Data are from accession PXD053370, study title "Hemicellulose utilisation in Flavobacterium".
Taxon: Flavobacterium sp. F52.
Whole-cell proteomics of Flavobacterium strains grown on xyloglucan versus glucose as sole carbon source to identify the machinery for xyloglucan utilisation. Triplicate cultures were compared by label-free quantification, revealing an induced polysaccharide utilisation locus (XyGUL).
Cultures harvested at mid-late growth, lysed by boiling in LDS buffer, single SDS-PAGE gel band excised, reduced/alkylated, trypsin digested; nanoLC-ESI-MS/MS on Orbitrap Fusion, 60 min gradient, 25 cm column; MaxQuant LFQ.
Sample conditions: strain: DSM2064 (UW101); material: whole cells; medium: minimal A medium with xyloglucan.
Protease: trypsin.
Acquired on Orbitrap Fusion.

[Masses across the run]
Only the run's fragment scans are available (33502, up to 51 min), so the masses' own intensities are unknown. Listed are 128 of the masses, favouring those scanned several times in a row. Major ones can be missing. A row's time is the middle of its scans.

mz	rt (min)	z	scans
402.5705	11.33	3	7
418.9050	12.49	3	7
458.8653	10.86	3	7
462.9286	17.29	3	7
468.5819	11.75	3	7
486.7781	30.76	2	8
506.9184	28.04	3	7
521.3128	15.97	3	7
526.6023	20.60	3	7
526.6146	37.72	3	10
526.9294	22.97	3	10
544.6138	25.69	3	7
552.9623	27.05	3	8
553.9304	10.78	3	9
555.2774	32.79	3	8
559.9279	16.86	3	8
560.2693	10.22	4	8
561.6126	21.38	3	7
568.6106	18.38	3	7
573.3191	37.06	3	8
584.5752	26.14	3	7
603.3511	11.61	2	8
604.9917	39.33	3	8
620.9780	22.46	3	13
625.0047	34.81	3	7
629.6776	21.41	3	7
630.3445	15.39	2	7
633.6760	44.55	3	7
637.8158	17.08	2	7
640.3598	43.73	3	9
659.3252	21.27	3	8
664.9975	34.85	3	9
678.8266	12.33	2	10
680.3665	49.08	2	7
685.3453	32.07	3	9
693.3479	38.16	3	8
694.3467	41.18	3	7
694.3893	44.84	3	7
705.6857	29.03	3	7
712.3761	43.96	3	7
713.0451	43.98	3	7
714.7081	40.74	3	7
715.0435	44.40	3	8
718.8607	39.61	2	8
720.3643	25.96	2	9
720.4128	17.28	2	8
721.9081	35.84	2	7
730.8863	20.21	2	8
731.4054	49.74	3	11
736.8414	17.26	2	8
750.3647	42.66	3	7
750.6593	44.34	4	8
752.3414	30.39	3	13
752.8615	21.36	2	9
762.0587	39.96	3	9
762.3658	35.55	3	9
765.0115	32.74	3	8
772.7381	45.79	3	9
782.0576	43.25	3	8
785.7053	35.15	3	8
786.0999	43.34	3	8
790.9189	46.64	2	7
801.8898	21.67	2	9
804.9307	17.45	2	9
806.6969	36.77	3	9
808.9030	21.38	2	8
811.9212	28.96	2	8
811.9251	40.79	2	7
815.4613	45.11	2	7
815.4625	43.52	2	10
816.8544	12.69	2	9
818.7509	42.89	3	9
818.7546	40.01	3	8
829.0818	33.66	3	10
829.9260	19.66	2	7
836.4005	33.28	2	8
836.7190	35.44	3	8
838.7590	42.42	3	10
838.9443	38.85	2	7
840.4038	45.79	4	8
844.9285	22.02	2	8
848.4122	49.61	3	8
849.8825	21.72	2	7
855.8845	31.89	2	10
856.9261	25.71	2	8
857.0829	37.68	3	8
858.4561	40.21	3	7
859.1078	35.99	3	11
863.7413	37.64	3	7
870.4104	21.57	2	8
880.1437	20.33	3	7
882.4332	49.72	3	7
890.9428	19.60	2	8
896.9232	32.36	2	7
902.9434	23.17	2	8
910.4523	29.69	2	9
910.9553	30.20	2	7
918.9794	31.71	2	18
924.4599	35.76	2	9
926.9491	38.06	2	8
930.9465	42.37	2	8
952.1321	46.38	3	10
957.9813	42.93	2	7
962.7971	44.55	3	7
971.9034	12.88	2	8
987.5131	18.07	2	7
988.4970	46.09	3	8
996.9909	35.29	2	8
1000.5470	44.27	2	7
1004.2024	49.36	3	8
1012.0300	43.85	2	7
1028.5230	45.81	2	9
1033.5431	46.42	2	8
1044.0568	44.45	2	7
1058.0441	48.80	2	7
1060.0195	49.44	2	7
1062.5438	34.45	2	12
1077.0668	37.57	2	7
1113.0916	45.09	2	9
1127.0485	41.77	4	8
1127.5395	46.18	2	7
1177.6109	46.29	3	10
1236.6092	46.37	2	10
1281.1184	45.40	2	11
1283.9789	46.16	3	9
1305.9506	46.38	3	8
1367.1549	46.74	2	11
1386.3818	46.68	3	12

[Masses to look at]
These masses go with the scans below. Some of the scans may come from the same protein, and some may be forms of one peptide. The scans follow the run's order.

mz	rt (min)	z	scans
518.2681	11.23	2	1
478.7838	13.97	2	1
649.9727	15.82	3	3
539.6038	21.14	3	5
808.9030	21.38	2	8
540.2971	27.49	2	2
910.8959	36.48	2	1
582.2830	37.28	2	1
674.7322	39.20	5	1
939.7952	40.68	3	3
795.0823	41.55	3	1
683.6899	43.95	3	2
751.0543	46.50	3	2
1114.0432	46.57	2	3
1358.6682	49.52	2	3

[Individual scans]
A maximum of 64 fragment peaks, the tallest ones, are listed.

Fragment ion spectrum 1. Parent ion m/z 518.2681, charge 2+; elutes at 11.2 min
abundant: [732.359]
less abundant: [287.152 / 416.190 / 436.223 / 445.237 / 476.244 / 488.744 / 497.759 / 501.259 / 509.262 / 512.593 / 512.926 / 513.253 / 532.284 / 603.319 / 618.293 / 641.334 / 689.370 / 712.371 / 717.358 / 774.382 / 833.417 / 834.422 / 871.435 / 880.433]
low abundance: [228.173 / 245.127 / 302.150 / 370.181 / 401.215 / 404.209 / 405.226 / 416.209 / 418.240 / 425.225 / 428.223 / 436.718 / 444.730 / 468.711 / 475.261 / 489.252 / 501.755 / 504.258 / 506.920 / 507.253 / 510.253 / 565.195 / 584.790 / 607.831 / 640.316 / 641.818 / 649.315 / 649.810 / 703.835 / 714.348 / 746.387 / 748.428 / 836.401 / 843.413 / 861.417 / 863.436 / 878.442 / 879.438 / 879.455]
Interpretation: FREAGGVGSR - almost certain
Marked peaks: 245.127 (y2-17), 287.152 (b2-17), 302.150 (y3-17), 401.215 (y4-17), 405.226 (a3), 416.190 (b3-17), 418.240 (y4), 436.223 (y9-17^2), 444.730 (y9^2), 475.261 (y5), 504.258 (b4), 509.262 (precursor-18^2), 532.284 (y6), 603.319 (y7), 618.293 (b6), 689.370 (a7), 714.348 (y8-18), 717.358 (b7), 732.359 (y8), 746.387 (a8), 774.382 (b8), 833.417 (a9), 843.413 (b9-18), 861.417 (b9), 871.435 (y9-17)

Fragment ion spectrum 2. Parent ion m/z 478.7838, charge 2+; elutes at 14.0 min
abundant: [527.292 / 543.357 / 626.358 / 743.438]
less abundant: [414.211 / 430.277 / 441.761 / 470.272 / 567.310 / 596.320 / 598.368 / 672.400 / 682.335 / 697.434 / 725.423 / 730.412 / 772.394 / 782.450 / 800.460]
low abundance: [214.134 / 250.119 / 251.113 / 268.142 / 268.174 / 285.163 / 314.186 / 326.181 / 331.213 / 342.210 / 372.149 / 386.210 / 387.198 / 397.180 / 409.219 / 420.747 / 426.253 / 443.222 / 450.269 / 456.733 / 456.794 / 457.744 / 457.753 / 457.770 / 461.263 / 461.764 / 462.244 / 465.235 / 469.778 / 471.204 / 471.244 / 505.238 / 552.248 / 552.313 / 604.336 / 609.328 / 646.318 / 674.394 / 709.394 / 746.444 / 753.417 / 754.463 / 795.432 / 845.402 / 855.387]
Interpretation: GRAEIVVGR - almost certain
Marked peaks: 268.142 (b3-17), 285.163 (b3), 314.186 (y3-17), 331.213 (y3), 386.210 (a4), 397.180 (b4-17), 414.211 (b4), 430.277 (y4), 441.761 (y8-17^2), 450.269 (y8^2), 469.778 (precursor-18^2), 470.272 (precursor-17^2), 527.292 (b5), 543.357 (y5), 598.368 (a6), 609.328 (b6-17), 626.358 (b6), 672.400 (y6), 697.434 (a7), 725.423 (b7), 743.438 (y7), 782.450 (b8)

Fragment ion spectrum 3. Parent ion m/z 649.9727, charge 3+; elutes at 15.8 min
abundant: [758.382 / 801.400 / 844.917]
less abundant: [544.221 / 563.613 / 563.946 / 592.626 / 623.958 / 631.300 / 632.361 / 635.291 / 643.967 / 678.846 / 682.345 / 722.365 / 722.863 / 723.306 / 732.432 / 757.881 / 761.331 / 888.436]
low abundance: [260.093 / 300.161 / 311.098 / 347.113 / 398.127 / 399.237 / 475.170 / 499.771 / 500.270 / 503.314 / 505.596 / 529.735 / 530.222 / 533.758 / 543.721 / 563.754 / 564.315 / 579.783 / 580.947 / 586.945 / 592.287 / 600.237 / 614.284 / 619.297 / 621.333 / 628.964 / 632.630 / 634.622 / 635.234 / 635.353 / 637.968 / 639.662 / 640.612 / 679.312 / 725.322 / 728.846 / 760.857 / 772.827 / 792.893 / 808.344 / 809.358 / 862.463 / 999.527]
Interpretation: GDSSSASDNKHMVEVAVSK - almost certain
Marked peaks: 347.113 (b4), 500.270 (y9^2), 503.314 (y5), 543.721 (b11^2), 563.613 (y16^3), 564.315 (y10^2), 592.626 (y17^3), 600.237 (b12-18^2), 621.333 (y11^2), 632.361 (y6), 643.967 (precursor-18^3), 678.846 (y12^2), 722.365 (y13^2), 722.863 (y13^2 13C), 723.306 (b14^2), 757.881 (y14^2), 758.382 (y14^2 13C), 772.827 (b15^2), 792.893 (y15-17^2), 801.400 (y15^2), 808.344 (b16^2), 844.917 (y16^2), 862.463 (y8), 888.436 (y17^2), 999.527 (y9)

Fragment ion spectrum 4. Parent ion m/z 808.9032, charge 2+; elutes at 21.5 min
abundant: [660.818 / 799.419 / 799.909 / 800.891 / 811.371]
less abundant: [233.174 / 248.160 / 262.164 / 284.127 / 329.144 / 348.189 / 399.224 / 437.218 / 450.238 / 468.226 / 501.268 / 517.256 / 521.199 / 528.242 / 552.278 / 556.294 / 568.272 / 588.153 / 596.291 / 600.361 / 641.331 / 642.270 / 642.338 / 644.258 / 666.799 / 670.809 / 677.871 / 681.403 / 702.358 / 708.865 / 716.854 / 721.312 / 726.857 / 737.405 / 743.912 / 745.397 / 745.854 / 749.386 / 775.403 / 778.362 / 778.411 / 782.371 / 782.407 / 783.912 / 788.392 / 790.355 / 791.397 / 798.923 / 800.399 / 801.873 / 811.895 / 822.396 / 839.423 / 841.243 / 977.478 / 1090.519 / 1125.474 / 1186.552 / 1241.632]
Interpretation: ITDLYATSIDYDVK - about even; alternatively PSITQNHSLSFSGGGK - less likely
Protein: Cell filamentation protein Fic (EJB19_06775, A0AA94EZ92, Flavobacterium columnare), if the peptide is right
Marked peaks for the first candidate: 778.411 (b7), 799.909 (precursor-18^2), 800.399 (precursor-17^2), 822.396 (y7-17), 839.423 (y7)

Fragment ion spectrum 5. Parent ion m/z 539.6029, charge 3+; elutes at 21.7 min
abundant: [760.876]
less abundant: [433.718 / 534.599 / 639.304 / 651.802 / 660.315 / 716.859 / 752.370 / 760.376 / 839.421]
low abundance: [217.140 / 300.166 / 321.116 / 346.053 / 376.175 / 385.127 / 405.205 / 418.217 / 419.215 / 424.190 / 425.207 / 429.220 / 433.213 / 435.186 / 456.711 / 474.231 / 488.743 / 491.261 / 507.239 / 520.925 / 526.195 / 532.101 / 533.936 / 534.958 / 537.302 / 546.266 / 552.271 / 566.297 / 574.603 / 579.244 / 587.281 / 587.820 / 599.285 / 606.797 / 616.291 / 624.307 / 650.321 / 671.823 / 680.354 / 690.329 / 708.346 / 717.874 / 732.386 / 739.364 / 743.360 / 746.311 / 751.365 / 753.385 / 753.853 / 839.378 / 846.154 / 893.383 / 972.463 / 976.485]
Interpretation: PSITQNHSLSFSGGGK - highly likely
Protein: TonB-dependent receptor, plug (NU08_2201, A0A444VYC0, Flavobacterium anhuiense)
Marked peaks: 300.166 (y4-18), 405.205 (y5), 433.213 (b8^2), 488.743 (y10^2), 533.936 (precursor-17^3), 552.271 (y6), 606.797 (b11^2), 624.307 (b6-17), 639.304 (y7), 650.321 (b12^2), 651.802 (y13-17^2), 660.315 (y13^2), 708.346 (y14-17^2), 716.859 (y14^2), 751.365 (y15-18^2), 760.376 (y15^2), 839.421 (y9), 976.485 (y10)

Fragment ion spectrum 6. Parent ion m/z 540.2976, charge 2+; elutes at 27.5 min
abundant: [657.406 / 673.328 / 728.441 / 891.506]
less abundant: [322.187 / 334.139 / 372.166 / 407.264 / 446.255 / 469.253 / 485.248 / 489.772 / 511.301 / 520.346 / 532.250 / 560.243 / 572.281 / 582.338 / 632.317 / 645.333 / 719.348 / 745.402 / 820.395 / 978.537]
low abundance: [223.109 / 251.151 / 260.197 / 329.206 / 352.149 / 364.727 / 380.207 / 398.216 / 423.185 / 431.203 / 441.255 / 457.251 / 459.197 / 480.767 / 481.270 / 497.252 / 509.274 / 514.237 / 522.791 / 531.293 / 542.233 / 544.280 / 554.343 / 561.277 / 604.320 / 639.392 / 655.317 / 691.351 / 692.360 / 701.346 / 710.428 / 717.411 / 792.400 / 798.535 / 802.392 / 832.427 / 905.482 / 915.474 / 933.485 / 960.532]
Interpretation: TSYAHLFLK - almost certain
Marked peaks: 251.151 (internal-HL), 260.197 (y2), 322.187 (internal-AHL), 329.206 (y5^2), 334.139 (b3-18), 352.149 (b3), 364.727 (y6^2), 372.166 (internal-YAH), 398.216 (internal-HLF), 407.264 (y3), 423.185 (b4), 446.255 (y7^2), 459.197 (internal-SYAH), 469.253 (internal-AHLF), 480.767 (y8-18^2), 485.248 (internal-YAHL), 489.772 (y8^2), 511.301 (internal-HLFL), 520.346 (y4), 531.293 (precursor-18^2), 532.250 (a5), 542.233 (b5-18), 560.243 (b5), 645.333 (a6), 655.317 (b6-18), 657.406 (y5), 673.328 (b6), 728.441 (y6), 792.400 (a7), 802.392 (b7-18), 820.395 (b7), 891.506 (y7), 905.482 (a8), 915.474 (b8-18), 933.485 (b8), 960.532 (y8-18), 978.537 (y8)

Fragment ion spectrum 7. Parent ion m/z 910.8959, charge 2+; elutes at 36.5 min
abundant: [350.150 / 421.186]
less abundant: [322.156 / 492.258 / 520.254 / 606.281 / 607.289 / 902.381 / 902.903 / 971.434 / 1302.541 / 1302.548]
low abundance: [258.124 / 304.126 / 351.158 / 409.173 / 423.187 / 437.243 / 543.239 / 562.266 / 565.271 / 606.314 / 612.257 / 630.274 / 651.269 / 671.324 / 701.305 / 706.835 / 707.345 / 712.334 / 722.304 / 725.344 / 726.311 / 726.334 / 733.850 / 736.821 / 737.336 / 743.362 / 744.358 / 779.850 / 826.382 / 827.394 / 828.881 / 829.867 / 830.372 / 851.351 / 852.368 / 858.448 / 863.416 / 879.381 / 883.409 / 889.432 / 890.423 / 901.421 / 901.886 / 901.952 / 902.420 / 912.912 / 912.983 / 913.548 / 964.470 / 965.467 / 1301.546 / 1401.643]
Interpretation: YWAVSDESGNFEFNR - almost certain
Marked peaks: 258.124 (internal-WA), 322.156 (a2), 350.150 (b2), 421.186 (b3), 492.258 (a4), 520.254 (b4), 565.271 (y4), 607.289 (b5), 651.269 (y11^2), 712.334 (y5), 722.304 (b6), 826.382 (y6), 851.351 (b7), 883.409 (y7), 901.886 (precursor-18^2), 902.381 (precursor-17^2), 1301.546 (y11), 1302.541 (y11 13C), 1302.548 (y11 13C)

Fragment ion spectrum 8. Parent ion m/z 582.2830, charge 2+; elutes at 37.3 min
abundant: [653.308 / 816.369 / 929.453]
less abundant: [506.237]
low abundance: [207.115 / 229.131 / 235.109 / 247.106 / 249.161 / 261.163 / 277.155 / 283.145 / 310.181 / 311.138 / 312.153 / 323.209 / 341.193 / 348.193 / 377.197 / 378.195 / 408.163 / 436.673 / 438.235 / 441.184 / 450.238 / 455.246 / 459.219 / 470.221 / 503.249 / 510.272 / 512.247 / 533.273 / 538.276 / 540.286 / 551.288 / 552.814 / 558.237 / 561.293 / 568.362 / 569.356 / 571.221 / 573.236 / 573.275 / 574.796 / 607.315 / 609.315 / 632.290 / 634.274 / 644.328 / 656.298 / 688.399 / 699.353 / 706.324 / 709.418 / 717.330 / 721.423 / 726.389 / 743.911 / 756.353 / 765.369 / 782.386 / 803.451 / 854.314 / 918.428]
Interpretation: AYLYFEMAR - almost certain
Marked peaks: 207.115 (a2), 229.131 (y2-17), 235.109 (b2), 249.161 (internal-YL-28), 277.155 (internal-YL), 283.145 (internal-YF-28), 311.138 (internal-YF), 348.193 (b3), 377.197 (y3), 506.237 (y4), 571.221 (internal-YFEM), 573.275 (precursor-18^2), 653.308 (y5), 816.369 (y6), 929.453 (y7)

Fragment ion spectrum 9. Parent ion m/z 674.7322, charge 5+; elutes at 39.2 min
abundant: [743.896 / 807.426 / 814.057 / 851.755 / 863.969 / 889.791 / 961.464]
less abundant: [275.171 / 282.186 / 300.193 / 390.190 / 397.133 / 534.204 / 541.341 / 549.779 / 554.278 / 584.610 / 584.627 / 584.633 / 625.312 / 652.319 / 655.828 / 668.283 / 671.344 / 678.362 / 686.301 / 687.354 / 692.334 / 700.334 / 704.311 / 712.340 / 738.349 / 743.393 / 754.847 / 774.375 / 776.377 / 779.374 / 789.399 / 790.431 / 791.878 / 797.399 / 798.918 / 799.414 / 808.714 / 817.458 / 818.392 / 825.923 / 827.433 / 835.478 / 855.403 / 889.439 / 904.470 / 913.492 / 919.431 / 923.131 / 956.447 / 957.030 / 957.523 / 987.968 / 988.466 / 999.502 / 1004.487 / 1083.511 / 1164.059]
Interpretation: AVSTEDTIINLTHHSYFNLDGHNTSVLDQK - highly likely
Marked peaks: 275.171 (y2), 300.193 (internal-SVL), 549.779 (y10^2), 686.301 (b7-18), 704.311 (b7), 712.340 (y13-17^2), 738.349 (y19^3), 790.431 (y7), 814.057 (y21^3), 851.755 (y22^3), 889.439 (y23^3), 904.470 (y8), 919.431 (y16^2), 923.131 (y24^3), 956.447 (b26^3), 961.464 (y25^3), 987.968 (y17^2), 988.466 (y17^2 13C), 1004.487 (y26^3)

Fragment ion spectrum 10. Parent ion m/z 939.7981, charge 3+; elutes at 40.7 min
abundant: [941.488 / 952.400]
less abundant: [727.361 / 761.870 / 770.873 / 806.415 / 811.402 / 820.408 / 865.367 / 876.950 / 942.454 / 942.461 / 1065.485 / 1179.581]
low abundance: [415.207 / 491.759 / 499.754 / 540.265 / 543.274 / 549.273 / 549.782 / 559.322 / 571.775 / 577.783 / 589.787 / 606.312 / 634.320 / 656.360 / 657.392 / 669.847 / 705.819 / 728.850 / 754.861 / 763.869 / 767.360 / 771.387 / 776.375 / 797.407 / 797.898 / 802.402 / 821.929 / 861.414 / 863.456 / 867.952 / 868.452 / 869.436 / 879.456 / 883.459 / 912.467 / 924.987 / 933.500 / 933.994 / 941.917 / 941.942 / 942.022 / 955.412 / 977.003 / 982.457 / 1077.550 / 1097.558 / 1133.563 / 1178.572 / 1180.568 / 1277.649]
Interpretation: TPDKIQDAIDLGADSVIISTDDQQMK - highly likely
Marked peaks: 491.759 (b9^2), 540.265 (b10-18^2), 549.273 (b10^2), 589.787 (y10^2), 634.320 (b12^2), 669.847 (b13^2), 727.361 (b14^2), 761.870 (b15-18^2), 767.360 (y14-17^2), 770.873 (b15^2), 811.402 (b16-18^2), 820.408 (b16^2), 865.367 (y7), 867.952 (b17-18^2), 868.452 (b17-17^2), 869.436 (b8), 876.950 (b17^2), 924.987 (b18-17^2), 933.500 (b18^2), 933.994 (b18^2 13C), 952.400 (y8), 977.003 (b19^2), 1065.485 (y9), 1097.558 (b10), 1133.563 (b22-18^2), 1178.572 (y10), 1179.581 (y22-18^2), 1277.649 (y11)

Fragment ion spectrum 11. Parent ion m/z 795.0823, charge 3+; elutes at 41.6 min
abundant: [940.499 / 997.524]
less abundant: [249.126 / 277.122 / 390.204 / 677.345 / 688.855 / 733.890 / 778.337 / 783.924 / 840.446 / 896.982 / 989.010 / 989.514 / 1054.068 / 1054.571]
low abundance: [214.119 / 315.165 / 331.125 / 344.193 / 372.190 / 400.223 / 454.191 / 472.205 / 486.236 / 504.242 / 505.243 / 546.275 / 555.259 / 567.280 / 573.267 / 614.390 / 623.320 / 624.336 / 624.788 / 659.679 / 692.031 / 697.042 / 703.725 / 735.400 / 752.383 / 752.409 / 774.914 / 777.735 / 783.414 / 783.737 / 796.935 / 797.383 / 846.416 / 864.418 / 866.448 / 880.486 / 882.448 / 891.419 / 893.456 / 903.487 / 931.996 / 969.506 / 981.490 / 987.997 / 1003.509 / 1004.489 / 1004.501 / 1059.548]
Interpretation: EFINSLNVLSQEEKEYLLSK - highly likely
Protein: a variant or close relative of Acyl-coenzyme A oxidase (SAMN02927916_2445, A0ABY0LRB4, Flavobacterium anhuiense)
Marked peaks: 214.119 (internal-NV), 249.126 (a2), 277.122 (b2), 315.165 (internal-INS), 372.190 (b3-18), 390.204 (b3), 486.236 (b4-18), 504.242 (b4), 573.267 (b5-18), 677.345 (y11^2), 733.890 (y12^2), 735.400 (y6-17), 752.409 (y6), 774.914 (y13-17^2), 783.414 (y13^2), 840.446 (y14^2), 896.982 (y15^2), 931.996 (y16-17^2), 940.499 (y16^2), 989.010 (y17-17^2), 989.514 (y17-17^2 13C), 997.524 (y17^2), 1054.068 (y18^2), 1054.571 (y18^2 13C)

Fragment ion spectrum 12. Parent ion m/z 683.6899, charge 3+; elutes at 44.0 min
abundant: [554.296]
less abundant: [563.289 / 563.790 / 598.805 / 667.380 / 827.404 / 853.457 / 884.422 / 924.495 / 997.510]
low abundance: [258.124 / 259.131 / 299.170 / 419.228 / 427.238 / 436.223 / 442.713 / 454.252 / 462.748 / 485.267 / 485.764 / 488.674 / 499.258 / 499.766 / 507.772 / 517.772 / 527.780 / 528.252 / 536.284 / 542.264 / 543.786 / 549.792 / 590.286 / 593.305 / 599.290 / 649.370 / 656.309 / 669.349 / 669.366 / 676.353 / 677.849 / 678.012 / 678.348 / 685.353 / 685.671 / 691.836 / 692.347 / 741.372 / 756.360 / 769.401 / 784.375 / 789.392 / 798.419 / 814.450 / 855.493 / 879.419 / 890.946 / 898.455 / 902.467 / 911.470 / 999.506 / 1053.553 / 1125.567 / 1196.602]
Interpretation: DLLNHYAGLQAWIPFYK - almost certain
Protein: beta-N-acetylhexosaminidase (SAMN02927916_2827, A0ABY0LU99, Flavobacterium anhuiense)
Marked peaks: 258.124 (internal-AW), 299.170 (internal-GLQ), 427.238 (y6^2), 442.713 (b8^2), 462.748 (y7^2), 499.258 (b9^2), 528.252 (internal-LNHY), 536.284 (y4-18), 554.296 (y4), 563.289 (b10^2), 563.790 (b10^2 13C), 590.286 (b11-17^2), 593.305 (b5), 598.805 (b11^2), 667.380 (y5), 678.012 (precursor-17^3), 678.348 (precursor-17^3 13C), 691.836 (b12^2), 756.360 (b6), 827.404 (b7), 853.457 (y6), 884.422 (b8), 902.467 (y15-17^2), 924.495 (y7), 997.510 (b9), 1125.567 (b10), 1196.602 (b11)

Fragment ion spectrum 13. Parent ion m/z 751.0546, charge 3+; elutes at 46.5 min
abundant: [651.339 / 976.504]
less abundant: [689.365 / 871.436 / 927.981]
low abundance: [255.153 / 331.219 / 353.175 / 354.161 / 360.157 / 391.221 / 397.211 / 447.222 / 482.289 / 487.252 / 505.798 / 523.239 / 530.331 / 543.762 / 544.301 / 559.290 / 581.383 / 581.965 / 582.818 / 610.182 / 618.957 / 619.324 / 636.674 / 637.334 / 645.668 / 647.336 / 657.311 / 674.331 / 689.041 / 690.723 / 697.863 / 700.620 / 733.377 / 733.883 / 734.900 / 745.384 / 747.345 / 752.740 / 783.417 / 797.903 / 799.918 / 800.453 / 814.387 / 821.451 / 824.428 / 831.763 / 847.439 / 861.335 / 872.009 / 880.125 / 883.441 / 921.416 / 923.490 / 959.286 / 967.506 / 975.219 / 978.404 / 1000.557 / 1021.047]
Interpretation: ADIPLFEATEIIYESIDRR - almost certain
Marked peaks: 331.219 (y2), 397.211 (b4), 487.252 (internal-PLFE), 582.818 (y9^2), 647.336 (y10^2), 651.339 (y16^3), 697.863 (y11^2), 733.377 (y12^2), 745.384 (precursor-17^3), 797.903 (y13^2), 871.436 (y14^2), 927.981 (y15^2), 967.506 (y16-18^2), 976.504 (y16^2)

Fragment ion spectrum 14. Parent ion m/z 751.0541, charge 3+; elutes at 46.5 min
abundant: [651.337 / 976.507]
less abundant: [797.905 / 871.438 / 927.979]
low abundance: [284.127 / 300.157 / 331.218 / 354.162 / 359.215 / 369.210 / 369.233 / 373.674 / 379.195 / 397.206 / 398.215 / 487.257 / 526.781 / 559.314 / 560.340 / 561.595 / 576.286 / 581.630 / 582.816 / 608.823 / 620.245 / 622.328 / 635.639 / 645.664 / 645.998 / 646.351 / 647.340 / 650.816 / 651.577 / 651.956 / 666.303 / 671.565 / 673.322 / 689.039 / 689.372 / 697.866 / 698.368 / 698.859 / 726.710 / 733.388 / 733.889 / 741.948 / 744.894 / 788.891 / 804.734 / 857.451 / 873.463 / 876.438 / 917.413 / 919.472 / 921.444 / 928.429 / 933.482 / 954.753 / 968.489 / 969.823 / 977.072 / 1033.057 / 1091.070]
Same precursor as scan 13 and at about the same time. Recurring here: that scan's y10^2, y11^2, y12^2, y13^2, y14^2, y15^2, y16^2 and y16^3.
Interpretation: ADIPLFEATEIIYESIDRR - almost certain
Marked peaks: 300.157 (b3), 331.218 (y2), 369.210 (a4), 379.195 (b4-18), 397.206 (b4), 582.816 (y9^2), 646.351 (y5), 647.340 (y10^2), 651.337 (y16^3), 689.039 (y17^3), 697.866 (y11^2), 698.368 (y11^2 13C), 733.388 (y12^2), 733.889 (y12^2 13C), 788.891 (y13-18^2), 797.905 (y13^2), 871.438 (y14^2), 919.472 (y15-17^2), 921.444 (y7-17), 927.979 (y15^2), 976.507 (y16^2), 1033.057 (y17^2)

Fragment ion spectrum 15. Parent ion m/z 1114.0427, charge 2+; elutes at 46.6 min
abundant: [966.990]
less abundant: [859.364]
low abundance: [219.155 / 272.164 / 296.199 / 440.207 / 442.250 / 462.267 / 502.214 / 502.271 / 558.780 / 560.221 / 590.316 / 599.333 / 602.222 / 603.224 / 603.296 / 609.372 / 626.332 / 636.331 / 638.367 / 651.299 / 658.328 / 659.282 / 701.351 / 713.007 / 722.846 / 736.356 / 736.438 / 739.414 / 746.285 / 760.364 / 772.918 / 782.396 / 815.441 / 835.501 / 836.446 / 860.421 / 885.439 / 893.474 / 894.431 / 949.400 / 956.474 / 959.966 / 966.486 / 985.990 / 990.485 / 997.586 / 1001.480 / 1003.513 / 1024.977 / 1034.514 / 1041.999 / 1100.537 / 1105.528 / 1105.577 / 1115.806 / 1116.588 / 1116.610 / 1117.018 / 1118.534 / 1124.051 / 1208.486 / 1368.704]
Interpretation: GSLEDEDISVTDQVIANFFK - highly likely
Marked peaks: 502.214 (b5), 626.332 (y5), 739.414 (y6), 746.285 (b7), 859.364 (b8), 1041.999 (y18^2), 1105.528 (precursor-17^2), 1368.704 (y12)

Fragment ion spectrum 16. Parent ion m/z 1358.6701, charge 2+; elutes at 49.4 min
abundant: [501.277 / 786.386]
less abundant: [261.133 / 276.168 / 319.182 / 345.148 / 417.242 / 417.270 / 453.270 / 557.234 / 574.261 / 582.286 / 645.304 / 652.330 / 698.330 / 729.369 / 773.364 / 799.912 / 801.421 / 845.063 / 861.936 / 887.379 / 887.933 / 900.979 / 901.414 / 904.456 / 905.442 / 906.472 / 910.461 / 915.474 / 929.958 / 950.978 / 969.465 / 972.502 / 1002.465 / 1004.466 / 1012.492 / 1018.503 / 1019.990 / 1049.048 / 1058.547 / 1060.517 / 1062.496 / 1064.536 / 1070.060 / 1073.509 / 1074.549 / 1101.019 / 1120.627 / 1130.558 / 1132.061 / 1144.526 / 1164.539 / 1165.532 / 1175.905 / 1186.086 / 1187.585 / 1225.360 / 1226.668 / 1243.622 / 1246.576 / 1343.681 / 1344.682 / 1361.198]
Interpretation: no confident match
Seems to contain ions of: NMVTGAAQMDGAILVVAATDGPMPQTR [z=2] - 276.168 (y2), 501.277 (y4), 645.304 (b7), 729.369 (y6), 773.364 (b8), 901.414 (y8), 1002.465 (y9), 1073.509 (y10)

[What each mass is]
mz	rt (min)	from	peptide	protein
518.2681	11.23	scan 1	FREAGGVGSR	-
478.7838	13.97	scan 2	GRAEIVVGR	-
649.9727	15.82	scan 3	GDSSSASDNKHMVEVAVSK	-
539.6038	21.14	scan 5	PSITQNHSLSFSGGGK	TonB-dependent receptor, plug (A0A444VYC0)
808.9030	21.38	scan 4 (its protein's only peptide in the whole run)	ITDLYATSIDYDVK (uncertain)	Cell filamentation protein Fic (A0AA94EZ92), if the peptide is right (rests on one peptide)
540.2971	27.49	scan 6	TSYAHLFLK	-
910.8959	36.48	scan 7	YWAVSDESGNFEFNR	-
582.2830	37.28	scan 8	AYLYFEMAR	-
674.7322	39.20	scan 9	AVSTEDTIINLTHHSYFNLDGHNTSVLDQK	-
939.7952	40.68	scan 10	TPDKIQDAIDLGADSVIISTDDQQMK	-
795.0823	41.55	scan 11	EFINSLNVLSQEEKEYLLSK	a variant or close relative of Acyl-coenzyme A oxidase (A0ABY0LRB4)
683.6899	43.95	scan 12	DLLNHYAGLQAWIPFYK	beta-N-acetylhexosaminidase (A0ABY0LU99)
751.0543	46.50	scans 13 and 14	ADIPLFEATEIIYESIDRR	-
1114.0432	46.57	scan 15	GSLEDEDISVTDQVIANFFK	-
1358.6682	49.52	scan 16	not assigned	-